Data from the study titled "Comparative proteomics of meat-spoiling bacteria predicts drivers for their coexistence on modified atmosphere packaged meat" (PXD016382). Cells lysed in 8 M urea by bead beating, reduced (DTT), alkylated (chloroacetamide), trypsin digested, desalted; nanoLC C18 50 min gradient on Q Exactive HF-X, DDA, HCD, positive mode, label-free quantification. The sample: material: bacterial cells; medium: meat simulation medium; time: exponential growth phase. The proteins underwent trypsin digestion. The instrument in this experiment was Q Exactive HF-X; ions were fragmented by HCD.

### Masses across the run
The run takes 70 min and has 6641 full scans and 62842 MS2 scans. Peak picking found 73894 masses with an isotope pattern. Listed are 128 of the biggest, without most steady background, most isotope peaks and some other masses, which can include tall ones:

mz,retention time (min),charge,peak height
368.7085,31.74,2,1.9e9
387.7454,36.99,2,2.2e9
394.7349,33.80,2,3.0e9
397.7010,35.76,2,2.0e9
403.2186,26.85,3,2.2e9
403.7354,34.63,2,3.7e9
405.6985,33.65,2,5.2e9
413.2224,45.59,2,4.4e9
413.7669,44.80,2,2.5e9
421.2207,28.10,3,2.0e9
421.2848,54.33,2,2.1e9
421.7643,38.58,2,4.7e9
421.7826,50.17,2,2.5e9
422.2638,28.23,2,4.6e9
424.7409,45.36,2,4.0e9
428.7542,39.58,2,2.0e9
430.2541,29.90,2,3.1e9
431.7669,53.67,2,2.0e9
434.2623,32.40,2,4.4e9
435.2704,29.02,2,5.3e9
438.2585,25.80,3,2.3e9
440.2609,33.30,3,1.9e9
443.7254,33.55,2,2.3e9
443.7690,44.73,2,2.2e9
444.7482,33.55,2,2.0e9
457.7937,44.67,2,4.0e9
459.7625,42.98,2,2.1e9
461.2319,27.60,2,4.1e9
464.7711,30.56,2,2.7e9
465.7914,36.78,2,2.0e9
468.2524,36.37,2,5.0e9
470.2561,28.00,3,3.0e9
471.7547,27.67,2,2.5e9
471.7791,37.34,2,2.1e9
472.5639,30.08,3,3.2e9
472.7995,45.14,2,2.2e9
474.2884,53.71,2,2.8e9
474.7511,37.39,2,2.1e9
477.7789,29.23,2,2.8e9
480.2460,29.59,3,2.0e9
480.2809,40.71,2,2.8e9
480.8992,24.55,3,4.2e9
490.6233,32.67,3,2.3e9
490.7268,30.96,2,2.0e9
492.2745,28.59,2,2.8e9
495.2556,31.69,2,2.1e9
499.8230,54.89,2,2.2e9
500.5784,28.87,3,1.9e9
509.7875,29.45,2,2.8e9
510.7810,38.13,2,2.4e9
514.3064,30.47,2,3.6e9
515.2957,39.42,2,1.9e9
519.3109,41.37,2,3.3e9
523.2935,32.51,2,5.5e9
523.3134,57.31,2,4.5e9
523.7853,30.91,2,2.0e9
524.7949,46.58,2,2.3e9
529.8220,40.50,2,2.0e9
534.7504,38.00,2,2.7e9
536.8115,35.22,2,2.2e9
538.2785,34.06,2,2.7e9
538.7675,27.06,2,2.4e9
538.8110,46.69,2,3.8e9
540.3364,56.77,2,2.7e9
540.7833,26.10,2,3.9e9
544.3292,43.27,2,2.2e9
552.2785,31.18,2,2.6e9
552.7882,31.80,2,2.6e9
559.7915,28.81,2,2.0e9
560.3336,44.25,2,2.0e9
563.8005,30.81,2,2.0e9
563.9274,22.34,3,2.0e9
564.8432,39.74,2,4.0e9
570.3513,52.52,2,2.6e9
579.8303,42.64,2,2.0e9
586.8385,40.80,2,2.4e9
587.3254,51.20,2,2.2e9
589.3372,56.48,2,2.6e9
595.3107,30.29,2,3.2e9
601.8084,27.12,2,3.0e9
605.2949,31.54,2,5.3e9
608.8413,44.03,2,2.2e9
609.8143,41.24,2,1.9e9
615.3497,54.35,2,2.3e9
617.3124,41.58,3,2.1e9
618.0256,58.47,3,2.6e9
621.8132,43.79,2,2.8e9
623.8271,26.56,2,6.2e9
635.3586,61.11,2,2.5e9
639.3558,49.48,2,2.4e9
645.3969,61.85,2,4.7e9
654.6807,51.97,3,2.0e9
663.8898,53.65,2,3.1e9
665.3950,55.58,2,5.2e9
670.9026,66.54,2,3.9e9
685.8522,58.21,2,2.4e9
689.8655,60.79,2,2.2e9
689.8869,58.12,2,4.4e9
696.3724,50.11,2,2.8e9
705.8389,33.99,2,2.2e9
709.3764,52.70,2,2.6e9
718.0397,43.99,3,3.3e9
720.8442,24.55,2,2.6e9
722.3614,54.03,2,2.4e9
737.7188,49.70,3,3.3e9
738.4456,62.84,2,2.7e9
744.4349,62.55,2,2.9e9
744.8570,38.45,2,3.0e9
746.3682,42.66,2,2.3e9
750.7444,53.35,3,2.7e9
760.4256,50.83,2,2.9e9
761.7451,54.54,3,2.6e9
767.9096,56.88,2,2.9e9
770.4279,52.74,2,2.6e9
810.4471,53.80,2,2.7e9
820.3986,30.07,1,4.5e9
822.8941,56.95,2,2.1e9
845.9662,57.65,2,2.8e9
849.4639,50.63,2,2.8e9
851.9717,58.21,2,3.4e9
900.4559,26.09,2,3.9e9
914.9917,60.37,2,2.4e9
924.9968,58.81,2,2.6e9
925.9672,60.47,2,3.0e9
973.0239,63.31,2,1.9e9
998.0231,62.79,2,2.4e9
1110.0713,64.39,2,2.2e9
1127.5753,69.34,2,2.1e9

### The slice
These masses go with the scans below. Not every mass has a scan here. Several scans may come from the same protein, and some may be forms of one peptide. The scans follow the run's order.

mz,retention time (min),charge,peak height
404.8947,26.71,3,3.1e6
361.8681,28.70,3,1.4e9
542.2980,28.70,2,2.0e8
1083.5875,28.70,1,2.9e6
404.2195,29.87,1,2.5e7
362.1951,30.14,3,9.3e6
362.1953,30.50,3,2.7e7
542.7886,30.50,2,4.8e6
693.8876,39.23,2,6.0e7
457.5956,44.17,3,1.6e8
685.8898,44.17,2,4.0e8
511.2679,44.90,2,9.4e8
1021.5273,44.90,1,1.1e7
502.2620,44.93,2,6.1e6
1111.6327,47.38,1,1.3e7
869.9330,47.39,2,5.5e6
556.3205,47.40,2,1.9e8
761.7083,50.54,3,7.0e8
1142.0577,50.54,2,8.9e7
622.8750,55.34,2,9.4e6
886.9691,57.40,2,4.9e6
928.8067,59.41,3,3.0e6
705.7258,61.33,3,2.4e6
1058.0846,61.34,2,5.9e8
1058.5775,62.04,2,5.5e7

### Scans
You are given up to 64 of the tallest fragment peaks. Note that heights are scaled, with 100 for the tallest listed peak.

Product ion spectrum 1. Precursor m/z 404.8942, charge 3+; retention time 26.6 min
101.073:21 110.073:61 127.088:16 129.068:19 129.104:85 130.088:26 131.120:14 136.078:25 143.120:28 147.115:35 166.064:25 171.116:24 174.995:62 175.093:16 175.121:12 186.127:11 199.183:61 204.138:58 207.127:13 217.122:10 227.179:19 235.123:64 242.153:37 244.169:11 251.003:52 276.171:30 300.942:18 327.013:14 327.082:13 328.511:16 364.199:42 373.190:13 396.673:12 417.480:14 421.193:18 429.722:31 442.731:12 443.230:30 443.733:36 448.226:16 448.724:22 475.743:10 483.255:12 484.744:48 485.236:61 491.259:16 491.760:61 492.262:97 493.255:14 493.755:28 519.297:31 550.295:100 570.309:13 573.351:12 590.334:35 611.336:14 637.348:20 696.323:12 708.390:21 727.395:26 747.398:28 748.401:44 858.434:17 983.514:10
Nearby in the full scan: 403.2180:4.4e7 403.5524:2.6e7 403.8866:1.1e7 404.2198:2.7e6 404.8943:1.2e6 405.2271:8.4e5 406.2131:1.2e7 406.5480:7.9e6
Fragment annotation: y1 +K (147.115); y4 +N(deam)TR (519.297); y5 +A (590.334); y6 +H (727.395); y6++ (364.199); y7 +M (858.434); y7++ (429.722); y8++ +Q (493.755); y9++ +L (550.295); b2 +IL (227.179); y1-H2O (129.104); y1-NH3 (130.088); y8-H2O++ (484.744); y8-NH3++ (485.236); a2 (199.183); int. N(deam)TR (373.190); imm. Q (101.073); imm. H (110.073)
Best hit: ILQMHAN(deam)TRK
Match probability: 85%

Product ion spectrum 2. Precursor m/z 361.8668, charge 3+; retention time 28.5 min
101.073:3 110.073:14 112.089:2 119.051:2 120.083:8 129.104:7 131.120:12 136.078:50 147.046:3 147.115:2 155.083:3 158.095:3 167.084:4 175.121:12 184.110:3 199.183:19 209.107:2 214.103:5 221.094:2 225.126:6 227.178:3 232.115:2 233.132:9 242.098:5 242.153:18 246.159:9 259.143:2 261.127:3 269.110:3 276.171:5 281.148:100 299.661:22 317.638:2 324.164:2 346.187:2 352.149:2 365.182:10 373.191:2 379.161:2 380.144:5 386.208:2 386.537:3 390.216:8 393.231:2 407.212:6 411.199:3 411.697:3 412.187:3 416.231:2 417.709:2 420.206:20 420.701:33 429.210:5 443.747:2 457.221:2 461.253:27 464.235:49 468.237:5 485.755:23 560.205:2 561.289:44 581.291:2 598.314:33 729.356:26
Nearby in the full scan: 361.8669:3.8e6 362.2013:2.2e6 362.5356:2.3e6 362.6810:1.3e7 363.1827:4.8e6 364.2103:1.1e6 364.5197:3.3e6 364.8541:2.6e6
Relative to scan 1, this peptide measures about 129.08 Da lighter. Recurring here: scan 1's b2. Shifted by that mass, divided by the ion's charge: that scan's y4 to 390.216 (y3 here), y5 to 461.253 (y4 here), y6 to 598.314 (y5 here), y6++ to 299.661 (y5++ here), y7 to 729.356 (y6 here).
Fragment annotation: y1 +R (175.121); y2 +T (276.171); y3 +N (390.216); y4 +A (461.253); y5 +H (598.314); y5++ (299.661); y6 +M (729.356); y6++ (365.182); y7++ +Q (429.210); y8++ +L (485.755); b2 +IL (227.178); y1-NH3 (158.095); y2-NH3 (259.143); y3-NH3 (373.191); y5-NH3 (581.291); y7-H2O++ (420.206); y7-NH3++ (420.701); a2 (199.183); imm. Q (101.073); imm. H (110.073); imm. R-NH3 (112.089)
Best hit: ILQMHANTR
Match probability: 99%

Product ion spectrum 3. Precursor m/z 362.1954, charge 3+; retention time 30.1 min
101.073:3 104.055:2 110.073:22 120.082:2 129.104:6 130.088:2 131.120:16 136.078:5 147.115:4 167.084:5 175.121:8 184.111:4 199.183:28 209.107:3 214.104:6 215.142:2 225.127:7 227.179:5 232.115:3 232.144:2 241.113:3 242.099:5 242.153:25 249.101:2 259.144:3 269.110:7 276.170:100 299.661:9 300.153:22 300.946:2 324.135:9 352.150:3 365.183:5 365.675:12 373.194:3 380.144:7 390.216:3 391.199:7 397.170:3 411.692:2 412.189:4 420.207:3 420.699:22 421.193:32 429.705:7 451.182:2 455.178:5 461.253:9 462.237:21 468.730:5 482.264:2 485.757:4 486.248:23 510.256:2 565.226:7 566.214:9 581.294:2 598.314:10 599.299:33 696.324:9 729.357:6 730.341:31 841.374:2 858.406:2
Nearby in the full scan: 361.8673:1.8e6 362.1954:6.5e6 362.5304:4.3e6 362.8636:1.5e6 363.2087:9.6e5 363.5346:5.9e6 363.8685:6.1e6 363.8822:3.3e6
Against scan 2, the neutral mass is about 0.99 Da heavier. The peaks in common include scan 2's b2, y1 and y2. Shifted by that mass, divided by the ion's charge: that scan's y3 to 391.199, y4 to 462.237, y5 to 599.299, y5++ to 300.153, y6 to 730.341.
Fragment annotation: y1 +R (175.121); y2 +T (276.170); y3 +N(deam) (391.199); y4 +A (462.237); y5 +H (599.299); y5++ (300.153); y6 +M (730.341); y6++ (365.675); y7 +Q (858.406); y7++ (429.705); y8++ +L (486.248); b2 +IL (227.179); y2-NH3 (259.144); y7-NH3 (841.374); y7-H2O++ (420.699); y7-NH3++ (421.193); a2 (199.183); int. HA (209.107); int. LQ (242.153); int. MH (269.110); int. HAN(deam) (324.135); int. LQM (373.194); int. QMH (397.170); int. MHAN(deam) (455.178); int. LQMH (510.256); imm. Q (101.073); imm. M (104.055); imm. H (110.073)
Best hit: ILQMHAN(deam)TR
Match probability: 99%

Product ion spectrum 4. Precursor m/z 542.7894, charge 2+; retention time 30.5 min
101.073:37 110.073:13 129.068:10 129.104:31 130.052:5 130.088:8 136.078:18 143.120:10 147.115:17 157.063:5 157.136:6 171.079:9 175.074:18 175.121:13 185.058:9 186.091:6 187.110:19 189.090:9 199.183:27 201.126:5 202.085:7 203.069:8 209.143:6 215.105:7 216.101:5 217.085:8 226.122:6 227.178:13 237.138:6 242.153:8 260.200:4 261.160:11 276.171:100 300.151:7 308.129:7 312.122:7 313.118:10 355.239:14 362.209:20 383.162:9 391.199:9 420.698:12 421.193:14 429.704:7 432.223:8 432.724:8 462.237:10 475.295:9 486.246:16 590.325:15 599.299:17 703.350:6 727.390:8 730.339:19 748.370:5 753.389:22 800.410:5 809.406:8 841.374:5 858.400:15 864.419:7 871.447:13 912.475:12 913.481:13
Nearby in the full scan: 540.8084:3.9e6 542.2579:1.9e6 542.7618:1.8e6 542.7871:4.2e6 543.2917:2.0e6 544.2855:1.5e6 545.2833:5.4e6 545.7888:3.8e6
The same neutral mass as scan 3, in a different charge state and at about the same time. Shared peaks include that scan's y3, y4, y5, y5++, y6, y7, y7++ and y8++.
Fragment annotation: y1 +R (175.121); y2 +T (276.171); y3 +N(deam) (391.199); y4 +A (462.237); y5 +H (599.299); y5++ (300.151); y6 +M (730.339); y7 +Q (858.400); y7++ (429.704); y8++ +L (486.246); b2 +IL (227.178); b3 +Q (355.239); b7 (809.406); y7-NH3 (841.374); y7-H2O++ (420.698); y7-NH3++ (421.193); a2 (199.183); imm. Q (101.073); imm. H (110.073)
Best hit: ILQMHAN(deam)TR
Match probability: 99%

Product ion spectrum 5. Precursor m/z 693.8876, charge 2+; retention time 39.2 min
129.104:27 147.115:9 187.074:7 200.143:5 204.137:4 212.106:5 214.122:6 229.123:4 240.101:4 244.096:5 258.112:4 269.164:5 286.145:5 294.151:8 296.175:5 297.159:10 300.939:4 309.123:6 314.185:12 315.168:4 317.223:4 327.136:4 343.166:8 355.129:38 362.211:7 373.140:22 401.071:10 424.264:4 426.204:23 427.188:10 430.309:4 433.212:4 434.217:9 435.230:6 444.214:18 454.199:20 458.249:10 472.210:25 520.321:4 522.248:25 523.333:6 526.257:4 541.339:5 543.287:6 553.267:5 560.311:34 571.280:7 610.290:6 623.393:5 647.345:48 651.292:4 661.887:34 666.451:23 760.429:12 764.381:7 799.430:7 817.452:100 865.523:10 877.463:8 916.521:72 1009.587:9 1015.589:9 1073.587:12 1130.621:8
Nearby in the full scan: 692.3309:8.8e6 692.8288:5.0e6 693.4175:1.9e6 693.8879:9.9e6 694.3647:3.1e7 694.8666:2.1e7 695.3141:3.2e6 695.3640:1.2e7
Fragment annotation: y1 +K (147.115); y2 +M(ox) (294.151); y4 +PM (522.248); y5 +E (651.292); y6 +L (764.381); y7 +I (877.463); y9 +PV (1073.587); b2 +KA (200.143); b3 +N (314.185); b6 +PVI (623.393); b8 +LE (865.523); y1-H2O (129.104); y4-CH4SO (458.249); y9-CH4SO (1009.587); b3-H2O (296.175); b3-NH3 (297.159); b8-H2O++ (424.264); precursor-CH4SO++ (661.887)
Best hit: KANPVILEPMM(ox)K
Match probability: 80%
Competing matches: KANPVILEPM(ox)MK (10%)
Another precursor seems to contribute: EGADVVGISPTGTGK/2 at m/z 694.36, with b2 (187.074); y2 (204.137); b3 (258.112); y4 (362.211); b4 (373.140); b5 (472.210); y6 (560.311); b6 (571.280); y7 (647.345); y8 (760.429); y9 (817.452); y10 (916.521); y11 (1015.589); y12 (1130.621)

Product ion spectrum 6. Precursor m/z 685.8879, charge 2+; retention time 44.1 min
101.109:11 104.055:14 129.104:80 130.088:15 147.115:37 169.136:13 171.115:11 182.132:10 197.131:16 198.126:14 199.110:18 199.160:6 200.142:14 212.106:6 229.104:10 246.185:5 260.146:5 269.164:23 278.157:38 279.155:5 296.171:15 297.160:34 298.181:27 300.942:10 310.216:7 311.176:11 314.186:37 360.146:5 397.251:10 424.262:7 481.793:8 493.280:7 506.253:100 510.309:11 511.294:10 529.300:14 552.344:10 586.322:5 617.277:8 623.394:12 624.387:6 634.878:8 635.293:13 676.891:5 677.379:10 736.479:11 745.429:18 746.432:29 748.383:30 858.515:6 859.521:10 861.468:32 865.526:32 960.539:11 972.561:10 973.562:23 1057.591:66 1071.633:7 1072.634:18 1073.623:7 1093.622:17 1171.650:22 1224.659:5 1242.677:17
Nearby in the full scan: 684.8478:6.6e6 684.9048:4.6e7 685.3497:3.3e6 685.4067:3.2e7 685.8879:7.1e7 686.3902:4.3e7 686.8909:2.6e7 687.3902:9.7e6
Fragment annotation: y1 +K (147.115); y2 +M (278.157); y4 +PM (506.253); y5 +E (635.293); y6 +L (748.383); y7 +I (861.468); y8 +V (960.539); y9 +P (1057.591); y9++ (529.300); y10++ +N (586.322); y11 +A (1242.677); b2 +KA (200.142); b3 +N (314.186); b5 +PV (510.309); b6 +I (623.394); b7 +L (736.479); b8 +E (865.526); b9++ +P (481.793); b10 +M (1093.622); b11 +M (1224.659); y1-H2O (129.104); y1-NH3 (130.088); y2-H2O (260.146); b2-H2O (182.132); b3-NH3 (297.160); b5-NH3 (493.280); b8-H2O++ (424.262); a1 (101.109); precursor-NH3++ (677.379); int. PV-CO (169.136); int. PV (197.131); int. NP (212.106); int. PM (229.104); int. PVI (310.216); int. NPV (311.176); int. PMM (360.146); int. PVILE (552.344); imm. M (104.055)
Best hit: KANPVILEPMMK
Match probability: 99%
Another precursor seems to contribute: TPVVNIGATGNVVK/2 at m/z 684.90, with b2 (199.110); y2 (246.185); b3 (298.181); b4 (397.251); b5 (511.294); y8 (745.429); y9 (858.515); y10 (972.561); y11 (1071.633)

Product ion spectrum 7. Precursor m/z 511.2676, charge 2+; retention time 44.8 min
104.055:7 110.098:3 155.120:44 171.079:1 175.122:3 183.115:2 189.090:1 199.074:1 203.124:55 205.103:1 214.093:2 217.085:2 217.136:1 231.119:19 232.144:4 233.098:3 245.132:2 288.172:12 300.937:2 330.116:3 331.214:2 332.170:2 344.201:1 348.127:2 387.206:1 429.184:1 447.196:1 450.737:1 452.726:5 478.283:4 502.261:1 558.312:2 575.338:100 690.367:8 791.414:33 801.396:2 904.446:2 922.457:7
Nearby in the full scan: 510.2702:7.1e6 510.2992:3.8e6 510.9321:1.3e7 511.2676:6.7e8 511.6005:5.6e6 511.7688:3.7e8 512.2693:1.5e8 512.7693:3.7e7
Fragment annotation: y1 +R (175.122); y2 +G (232.144); y3 +V (331.214); y4 +F (478.283); y5 +P (575.338); y5++ (288.172); y6 +D (690.367); y7 +T (791.414); y8 +M (922.457); b2 +VM (231.119); b3 +T (332.170); b4 +D (447.196); y5-NH3 (558.312); y7-H2O++ (387.206); y8-H2O (904.446); y8-H2O++ (452.726); b4-H2O (429.184); a2 (203.124); precursor-H2O++ (502.261); int. TD-CO (189.090); int. TD-H2O (199.074); int. MT-CO (205.103); int. TD (217.085); int. PF-CO (217.136); int. MT (233.098); int. PF (245.132); int. MTD-H2O (330.116); int. PFV (344.201); int. MTD (348.127); imm. M (104.055)
Best hit: VMTDPFVGR
Match probability: 99%

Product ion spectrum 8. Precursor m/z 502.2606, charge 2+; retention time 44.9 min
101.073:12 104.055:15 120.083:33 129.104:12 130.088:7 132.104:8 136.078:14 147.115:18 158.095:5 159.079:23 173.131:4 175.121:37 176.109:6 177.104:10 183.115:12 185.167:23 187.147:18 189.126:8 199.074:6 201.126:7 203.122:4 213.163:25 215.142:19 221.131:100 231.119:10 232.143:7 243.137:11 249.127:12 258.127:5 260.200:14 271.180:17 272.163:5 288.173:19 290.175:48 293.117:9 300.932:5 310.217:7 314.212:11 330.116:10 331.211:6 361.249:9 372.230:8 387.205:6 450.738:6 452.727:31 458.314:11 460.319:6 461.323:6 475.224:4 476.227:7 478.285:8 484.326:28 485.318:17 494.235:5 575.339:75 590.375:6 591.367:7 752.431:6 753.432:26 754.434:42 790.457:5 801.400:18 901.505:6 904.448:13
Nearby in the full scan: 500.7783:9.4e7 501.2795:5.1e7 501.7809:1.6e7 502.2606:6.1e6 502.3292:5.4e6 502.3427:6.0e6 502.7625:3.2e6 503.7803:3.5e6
Fragment annotation: y1 +R (175.121); y2 +G (232.143); y3 +V (331.211); y4 +F (478.285); y5 +P (575.339); y5++ (288.173); y7++ +TD(-h2o) (387.205); y8 +M (904.448); y8++ (452.727); b2 +VM (231.119); y1-NH3 (158.095); a2 (203.122); int. MTD(-h2o) (330.116); imm. M (104.055); imm. F (120.083)
Best hit: VMTD(-h2o)PFVGR
Match probability: 50%
Competing matches: VMT(-h2o)DPFVGR (40%)

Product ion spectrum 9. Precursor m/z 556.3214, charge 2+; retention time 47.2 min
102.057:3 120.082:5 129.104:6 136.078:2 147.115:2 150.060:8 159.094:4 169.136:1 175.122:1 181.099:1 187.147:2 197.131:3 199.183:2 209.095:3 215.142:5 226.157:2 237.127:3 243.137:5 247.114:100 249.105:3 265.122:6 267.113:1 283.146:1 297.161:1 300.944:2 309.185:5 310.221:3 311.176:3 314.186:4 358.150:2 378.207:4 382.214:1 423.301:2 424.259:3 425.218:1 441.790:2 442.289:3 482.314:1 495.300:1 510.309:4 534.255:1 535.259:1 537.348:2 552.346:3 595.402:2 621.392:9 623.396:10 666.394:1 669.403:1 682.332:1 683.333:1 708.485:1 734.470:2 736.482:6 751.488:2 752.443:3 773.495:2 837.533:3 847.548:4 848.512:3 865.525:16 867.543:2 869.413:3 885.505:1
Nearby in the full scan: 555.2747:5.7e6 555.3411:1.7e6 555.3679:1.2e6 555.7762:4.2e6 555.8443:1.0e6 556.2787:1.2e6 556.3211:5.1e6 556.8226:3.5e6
Relative to scan 6, the neutral mass is about 259.13 Da lighter. The peaks in common include scan 6's b3, b5, b6, b7 and b8. Shifted by that mass: scan 6's y4 to 247.114 (y2 here).
Fragment annotation: y1 +M (150.060); y2 +P (247.114); b3 +KAN (314.186); b5 +PV (510.309); b6 +I (623.396); b7 +L (736.482); b8 +E (865.525); y3-H2O (358.150); b3-NH3 (297.161); b8-H2O++ (424.259); a5 (482.314); a6 (595.402); a7 (708.485); a8 (837.533); int. PV-CO (169.136); int. PV (197.131); int. LE-CO (215.142); int. LE (243.137); int. ANP (283.146); int. NPV (311.176); int. ANPV (382.214); int. PVIL (423.301); int. PVILE (552.346); imm. E (102.057)
Best hit: KANPVILEPM
Match probability: 99%

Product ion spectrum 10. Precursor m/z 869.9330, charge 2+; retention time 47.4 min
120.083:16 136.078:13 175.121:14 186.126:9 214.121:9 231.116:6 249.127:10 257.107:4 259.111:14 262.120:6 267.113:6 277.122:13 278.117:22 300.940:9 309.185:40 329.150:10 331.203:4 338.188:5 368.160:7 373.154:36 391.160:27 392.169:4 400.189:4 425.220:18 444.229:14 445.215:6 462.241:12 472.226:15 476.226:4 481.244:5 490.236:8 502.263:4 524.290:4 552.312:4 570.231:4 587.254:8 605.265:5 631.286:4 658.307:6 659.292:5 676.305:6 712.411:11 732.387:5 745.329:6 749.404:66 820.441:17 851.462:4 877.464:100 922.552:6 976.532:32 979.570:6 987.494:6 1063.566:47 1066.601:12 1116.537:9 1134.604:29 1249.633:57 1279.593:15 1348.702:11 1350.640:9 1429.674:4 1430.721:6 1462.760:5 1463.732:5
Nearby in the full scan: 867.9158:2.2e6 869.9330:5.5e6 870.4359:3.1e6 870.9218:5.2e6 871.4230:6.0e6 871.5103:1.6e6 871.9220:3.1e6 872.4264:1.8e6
Fragment annotation: y1 +R (175.121); y2 +Y (338.188); y3 +S (425.220); y4 +V (524.290); y6 +PQ (749.404); y7 +A (820.441); y8 +G (877.464); y9 +V (976.532); y10 +S (1063.566); y11 +A (1134.604); y12 +D (1249.633); y13 +V (1348.702); y14 +N (1462.760); b2 +EF (277.122); b4 +NV (490.236); b5 +D (605.265); b6 +A (676.305); b2-H2O (259.111); b3-H2O (373.154); b4-H2O (472.226); b5-H2O (587.254); b7-H2O (745.329); a2 (249.127); int. NV-CO (186.126); int. NV (214.121); int. FN (262.120); int. NVD (329.150); int. NVDA (400.189); imm. F (120.083); imm. Y (136.078)
Best hit: EFNVDASVGAPQVSYR
Match probability: 99%
Another precursor seems to contribute: YNLAYETNGYYLEK/2 at m/z 870.92, with b2 (278.117); b4 (462.241); y4 (552.312); y8 (987.494); y9 (1116.537); y10 (1279.593); y11 (1350.640); y12 (1463.732)

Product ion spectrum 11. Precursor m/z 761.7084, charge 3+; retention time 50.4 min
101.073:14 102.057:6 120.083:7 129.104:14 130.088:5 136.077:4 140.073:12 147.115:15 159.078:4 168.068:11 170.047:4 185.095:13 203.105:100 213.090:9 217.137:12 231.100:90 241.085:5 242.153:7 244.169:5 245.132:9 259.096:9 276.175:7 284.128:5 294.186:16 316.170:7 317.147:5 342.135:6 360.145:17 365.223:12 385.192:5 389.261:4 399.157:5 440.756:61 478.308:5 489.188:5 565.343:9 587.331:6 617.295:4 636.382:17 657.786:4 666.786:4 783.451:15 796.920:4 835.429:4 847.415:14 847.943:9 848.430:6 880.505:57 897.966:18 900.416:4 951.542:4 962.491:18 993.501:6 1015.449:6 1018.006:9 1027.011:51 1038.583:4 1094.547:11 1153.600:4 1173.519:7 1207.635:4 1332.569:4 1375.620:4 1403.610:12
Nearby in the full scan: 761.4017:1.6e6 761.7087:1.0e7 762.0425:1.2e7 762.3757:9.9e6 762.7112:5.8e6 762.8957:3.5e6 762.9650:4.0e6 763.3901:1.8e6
Fragment annotation: y1 +K (147.115); y2 +F (294.186); y3 +A (365.223); y4 +L (478.308); y5 +S (565.343); y6 +A (636.382); y7 +F (783.451); y8 +P (880.505); y8++ (440.756); y9 +A (951.542); y10 +S (1038.583); y11 +D (1153.600); y15++ (796.920); y17++ +TT (897.966); y18++ +E (962.491); y19++ +E (1027.011); b2 +TE (231.100); b3 +E (360.145); b4 +E (489.188); b12 (1332.569); b12++ (666.786); b13 +A (1403.610); y1-H2O (129.104); y1-NH3 (130.088); y2-H2O (276.175); y19-H2O++ (1018.006); b2-H2O (213.090); b3-H2O (342.135); b12-H2O++ (657.786); a2 (203.105); a13 (1375.620); int. SA (159.078); int. PF-CO (217.137); int. EE-H2O (241.085); int. PF (245.132); int. EE (259.096); int. PAD (284.128); int. APF (316.170); int. PADD (399.157); int. PFASLA (587.331); imm. E (102.057); imm. F (120.083)
Best hit: TEEETTRPADDSAPFASLAFK
Match probability: 99%

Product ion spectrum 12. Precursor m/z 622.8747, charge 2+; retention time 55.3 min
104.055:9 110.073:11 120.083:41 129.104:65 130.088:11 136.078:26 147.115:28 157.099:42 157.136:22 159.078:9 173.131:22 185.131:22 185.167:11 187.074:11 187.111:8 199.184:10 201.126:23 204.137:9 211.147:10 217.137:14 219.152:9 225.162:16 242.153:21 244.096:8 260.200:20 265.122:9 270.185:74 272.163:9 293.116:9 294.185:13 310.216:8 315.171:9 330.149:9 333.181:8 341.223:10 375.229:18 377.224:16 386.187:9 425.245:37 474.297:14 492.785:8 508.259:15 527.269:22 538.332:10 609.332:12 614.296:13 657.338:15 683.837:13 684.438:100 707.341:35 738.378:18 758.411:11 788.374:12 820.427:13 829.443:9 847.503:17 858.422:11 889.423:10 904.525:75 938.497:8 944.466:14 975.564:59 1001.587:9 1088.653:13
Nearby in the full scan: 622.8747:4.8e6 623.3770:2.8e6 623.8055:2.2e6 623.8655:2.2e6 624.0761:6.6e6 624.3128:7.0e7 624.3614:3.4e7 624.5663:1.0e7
Fragment annotation: y1 +K (147.115); y2 +I (260.200); y3 +D (375.229); y4 +V (474.297); y6 +PL (684.438); y7 +Y (847.503); y8 +G (904.525); y9 +A (975.564); y10 +L (1088.653); b2 +GV (157.099); b3 +L (270.185); b4 +A (341.223); y1-NH3 (130.088); a2 (129.104); int. LA-CO (157.136); int. LA (185.131); int. PL (211.147); int. LAG (242.153); int. PLV (310.216); int. PLVD (425.245); int. PLVDI (538.332); imm. Y (136.078)
Best hit: GVLAGYPLVDIK
Match probability: 99%

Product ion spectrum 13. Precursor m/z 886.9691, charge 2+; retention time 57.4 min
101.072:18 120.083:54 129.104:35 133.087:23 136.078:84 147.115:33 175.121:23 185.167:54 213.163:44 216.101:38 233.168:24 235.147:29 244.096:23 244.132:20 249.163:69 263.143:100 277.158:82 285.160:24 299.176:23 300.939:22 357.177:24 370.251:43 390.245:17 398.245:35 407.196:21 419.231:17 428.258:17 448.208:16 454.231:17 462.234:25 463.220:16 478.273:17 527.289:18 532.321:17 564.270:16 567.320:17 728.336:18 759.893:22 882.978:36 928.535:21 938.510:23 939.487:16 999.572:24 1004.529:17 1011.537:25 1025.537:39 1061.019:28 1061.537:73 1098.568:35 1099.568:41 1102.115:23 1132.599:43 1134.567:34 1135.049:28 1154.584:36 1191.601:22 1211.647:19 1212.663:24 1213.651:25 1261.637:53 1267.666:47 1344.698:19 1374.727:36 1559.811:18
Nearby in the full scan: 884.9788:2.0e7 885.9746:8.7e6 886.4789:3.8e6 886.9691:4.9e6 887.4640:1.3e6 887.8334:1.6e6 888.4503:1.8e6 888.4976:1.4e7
Fragment annotation: y1 +K (147.115); y4 +NAS (419.231); y5 +L (532.321); y9 (938.510); y10 +S (1025.537); y11 +E (1154.584); y12 +L (1267.666); b2 +VY (263.143); b4 +SG (407.196); y1-H2O (129.104); a2 (235.147); int. SGV (244.132); int. LNA (299.176); int. VLNA (398.245); imm. Y (136.078)
Best hit: VYSGVLESGSYVLNASK
Match probability: 99%

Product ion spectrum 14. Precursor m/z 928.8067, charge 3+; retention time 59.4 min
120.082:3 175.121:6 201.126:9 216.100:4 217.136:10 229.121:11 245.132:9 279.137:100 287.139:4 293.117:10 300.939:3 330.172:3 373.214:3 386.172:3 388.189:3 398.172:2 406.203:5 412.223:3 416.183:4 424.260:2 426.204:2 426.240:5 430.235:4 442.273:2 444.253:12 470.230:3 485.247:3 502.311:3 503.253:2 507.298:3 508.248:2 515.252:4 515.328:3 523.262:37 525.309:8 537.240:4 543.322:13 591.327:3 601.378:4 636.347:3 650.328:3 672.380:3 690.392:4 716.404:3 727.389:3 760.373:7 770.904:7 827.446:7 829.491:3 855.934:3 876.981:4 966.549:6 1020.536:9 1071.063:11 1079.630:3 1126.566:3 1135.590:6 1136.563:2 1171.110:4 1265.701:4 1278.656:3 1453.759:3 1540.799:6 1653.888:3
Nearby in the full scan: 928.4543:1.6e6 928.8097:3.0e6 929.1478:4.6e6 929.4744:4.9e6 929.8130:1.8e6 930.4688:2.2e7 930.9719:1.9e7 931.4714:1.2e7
Fragment annotation: y1 +R (175.121); y4 +LVD (502.311); y5 +V (601.378); y6 +D (716.404); y7 +L (829.491); y8 +H (966.549); y9 +L (1079.630); y11 +GE (1265.701); y13 +GM (1453.759); y13++ (727.389); y14 +S (1540.799); y14++ (770.904); y15 +I (1653.888); y15++ (827.446); y16++ +V (876.981); y19++ +GET (1020.536); y20++ +T (1071.063); y21++ +E (1135.590); y22++ +A (1171.110); y24++ +TN (1278.656); b2 +VE (229.121); b3 +T (330.172); b5 +NA (515.252); b4-H2O (426.204); a2 (201.126); int. TNA (287.139); int. ETNA (416.183)
Best hit: VETNAETGETVISGMGELHLDVLVDR
Match probability: 99%

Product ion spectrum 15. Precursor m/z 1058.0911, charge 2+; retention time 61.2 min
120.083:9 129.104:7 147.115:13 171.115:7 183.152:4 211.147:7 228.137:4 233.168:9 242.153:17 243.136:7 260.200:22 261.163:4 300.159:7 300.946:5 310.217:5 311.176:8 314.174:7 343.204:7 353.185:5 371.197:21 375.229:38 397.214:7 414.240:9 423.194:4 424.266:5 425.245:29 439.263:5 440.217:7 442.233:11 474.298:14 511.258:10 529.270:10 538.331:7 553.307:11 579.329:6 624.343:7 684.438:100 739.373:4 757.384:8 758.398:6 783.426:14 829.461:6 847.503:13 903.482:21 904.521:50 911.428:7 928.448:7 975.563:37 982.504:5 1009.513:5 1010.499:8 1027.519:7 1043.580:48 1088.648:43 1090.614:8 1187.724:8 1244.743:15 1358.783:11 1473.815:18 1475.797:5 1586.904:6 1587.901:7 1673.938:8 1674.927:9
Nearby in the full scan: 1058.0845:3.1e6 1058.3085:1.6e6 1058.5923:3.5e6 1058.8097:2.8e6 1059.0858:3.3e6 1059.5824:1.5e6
Relative to scan 12, the neutral mass is about 870.43 Da heavier. Recurring here: that scan's y2, y3, y4, y6, y7, y8, y9 and y10. Shifted by that mass: scan 12's b2 to 1027.519 (b11 here).
Fragment annotation: y1 +K (147.115); y2 +I (260.200); y3 +D (375.229); y4 +V (474.298); y6 +PL (684.438); y7 +Y (847.503); y8 +G (904.521); y9 +A (975.563); y10 +L (1088.648); y11 +V (1187.724); y12 +G (1244.743); y13 +N (1358.783); y14 +D (1473.815); y15 +L (1586.904); y16 +S (1673.938); b3 +AGL (242.153); b4 +E (371.197); b5 +A (442.233); b6 +S (529.270); b8 +LD (757.384); b10 +NG (928.448); b11 +V (1027.519); y1-H2O (129.104); b4-H2O (353.185); b6-H2O (511.258); b7-H2O (624.343); b8-H2O (739.373); b10-NH3 (911.428); b11-H2O (1009.513); b11-NH3 (1010.499); a4 (343.204); a5 (414.240); int. GL (171.115); int. PL-CO (183.152); int. PL (211.147); int. LE (243.136); int. GLE (300.159); int. PLV (310.217); int. LEA (314.174); int. PLVD (425.245); int. PLVDI (538.331); y15 isotope (1587.901); y16 isotope (1674.927)
Best hit: AGLEASLDNGVLAGYPLVDIK
Match probability: 90%

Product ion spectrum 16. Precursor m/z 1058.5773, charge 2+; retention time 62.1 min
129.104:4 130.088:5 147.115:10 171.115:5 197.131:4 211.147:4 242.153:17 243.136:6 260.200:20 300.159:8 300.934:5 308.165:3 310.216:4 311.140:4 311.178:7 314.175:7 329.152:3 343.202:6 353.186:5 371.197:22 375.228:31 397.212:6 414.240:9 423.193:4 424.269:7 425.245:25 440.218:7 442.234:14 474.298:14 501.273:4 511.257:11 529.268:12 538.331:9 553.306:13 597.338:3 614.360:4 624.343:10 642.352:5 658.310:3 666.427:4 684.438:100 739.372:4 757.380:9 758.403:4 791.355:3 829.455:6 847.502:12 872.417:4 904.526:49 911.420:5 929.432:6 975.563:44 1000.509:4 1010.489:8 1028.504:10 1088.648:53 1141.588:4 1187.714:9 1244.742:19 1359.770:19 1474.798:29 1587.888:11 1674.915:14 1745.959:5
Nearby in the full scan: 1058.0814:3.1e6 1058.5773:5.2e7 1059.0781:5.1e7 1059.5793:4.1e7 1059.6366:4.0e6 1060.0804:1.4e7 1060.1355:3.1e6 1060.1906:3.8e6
Compared with scan 15, the neutral mass is about 0.97 Da heavier. Recurring here: scan 15's y4, y6, y7, y8, y9, y10, y11 and y12. Shifted by that mass: that scan's b10 to 929.432, b11 to 1028.504, y13 to 1359.770, y14 to 1474.798, y15 to 1587.888.
Fragment annotation: y1 +K (147.115); y2 +I (260.200); y3 +D (375.228); y4 +V (474.298); y6 +PL (684.438); y7 +Y (847.502); y8 +G (904.526); y9 +A (975.563); y10 +L (1088.648); y11 +V (1187.714); y12 +G (1244.742); y13 +N(deam) (1359.770); y14 +D (1474.798); y15 +L (1587.888); y16 +S (1674.915); y17 +A (1745.959); b3 +AGL (242.153); b4 +E (371.197); b5 +A (442.234); b6 +S (529.268); b7 +L (642.352); b8 +D (757.380); b9 +N(deam) (872.417); b10 +G (929.432); b11 +V (1028.504); b12 +L (1141.588); y1-H2O (129.104); y1-NH3 (130.088); y6-H2O (666.427); y12-NH3++ (614.360); y16-NH3++ (829.455); b4-H2O (353.186); b6-H2O (511.257); b7-H2O (624.343); b8-H2O (739.372); b10-H2O (911.420); b11-H2O (1010.489); a4 (343.202); a5 (414.240); a6 (501.273); a11 (1000.509); int. GL (171.115); int. PL (211.147); int. LE (243.136); int. GLE (300.159); int. PLV (310.216); int. LEA (314.175); int. PLVD (425.245); int. PLVDI (538.331)
Best hit: AGLEASLDN(deam)GVLAGYPLVDIK
Match probability: 99%

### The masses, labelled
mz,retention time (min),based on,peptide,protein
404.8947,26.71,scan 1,ILQMHAN(deam)TRK,fusA
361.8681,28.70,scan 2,ILQMHANTR,fusA
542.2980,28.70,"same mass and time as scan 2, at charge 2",ILQMHANTR,fusA
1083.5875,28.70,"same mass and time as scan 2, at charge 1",ILQMHANTR,fusA
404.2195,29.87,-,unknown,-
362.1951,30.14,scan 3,ILQMHAN(deam)TR,fusA
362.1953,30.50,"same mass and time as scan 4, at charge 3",ILQMHAN(deam)TR,fusA
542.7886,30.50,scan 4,ILQMHAN(deam)TR,fusA
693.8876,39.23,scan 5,KANPVILEPMM(ox)K (site uncertain),fusA
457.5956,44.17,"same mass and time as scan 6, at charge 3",KANPVILEPMMK,fusA
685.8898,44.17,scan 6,KANPVILEPMMK,fusA
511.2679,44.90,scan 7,VMTDPFVGR,fusA
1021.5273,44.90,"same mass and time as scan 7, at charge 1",VMTDPFVGR,fusA
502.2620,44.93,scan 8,VMTD(-h2o)PFVGR (site uncertain),fusA
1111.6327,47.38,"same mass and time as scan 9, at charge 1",KANPVILEPM,fusA
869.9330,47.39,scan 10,EFNVDASVGAPQVSYR,fusA
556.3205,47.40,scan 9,KANPVILEPM,fusA
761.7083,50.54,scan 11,TEEETTRPADDSAPFASLAFK,fusA
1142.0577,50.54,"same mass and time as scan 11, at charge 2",TEEETTRPADDSAPFASLAFK,fusA
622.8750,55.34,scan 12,GVLAGYPLVDIK,fusA
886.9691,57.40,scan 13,VYSGVLESGSYVLNASK,fusA
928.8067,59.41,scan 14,VETNAETGETVISGMGELHLDVLVDR,fusA
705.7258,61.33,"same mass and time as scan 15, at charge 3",AGLEASLDNGVLAGYPLVDIK,fusA
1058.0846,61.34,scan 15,AGLEASLDNGVLAGYPLVDIK,fusA
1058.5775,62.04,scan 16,AGLEASLDN(deam)GVLAGYPLVDIK,fusA

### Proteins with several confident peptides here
- Scans 1, 2, 3, 4, 5, 6, 7, 8, 9, 10, 11, 12, 13, 14, 15 and 16: 11 peptides of Elongation factor G (fusA, A0AAW9K0S9). These scans cover residues 295-324, 330-346, 355-364, 439-464, 468-483, 543-563 and 595-606 of its 694 residues.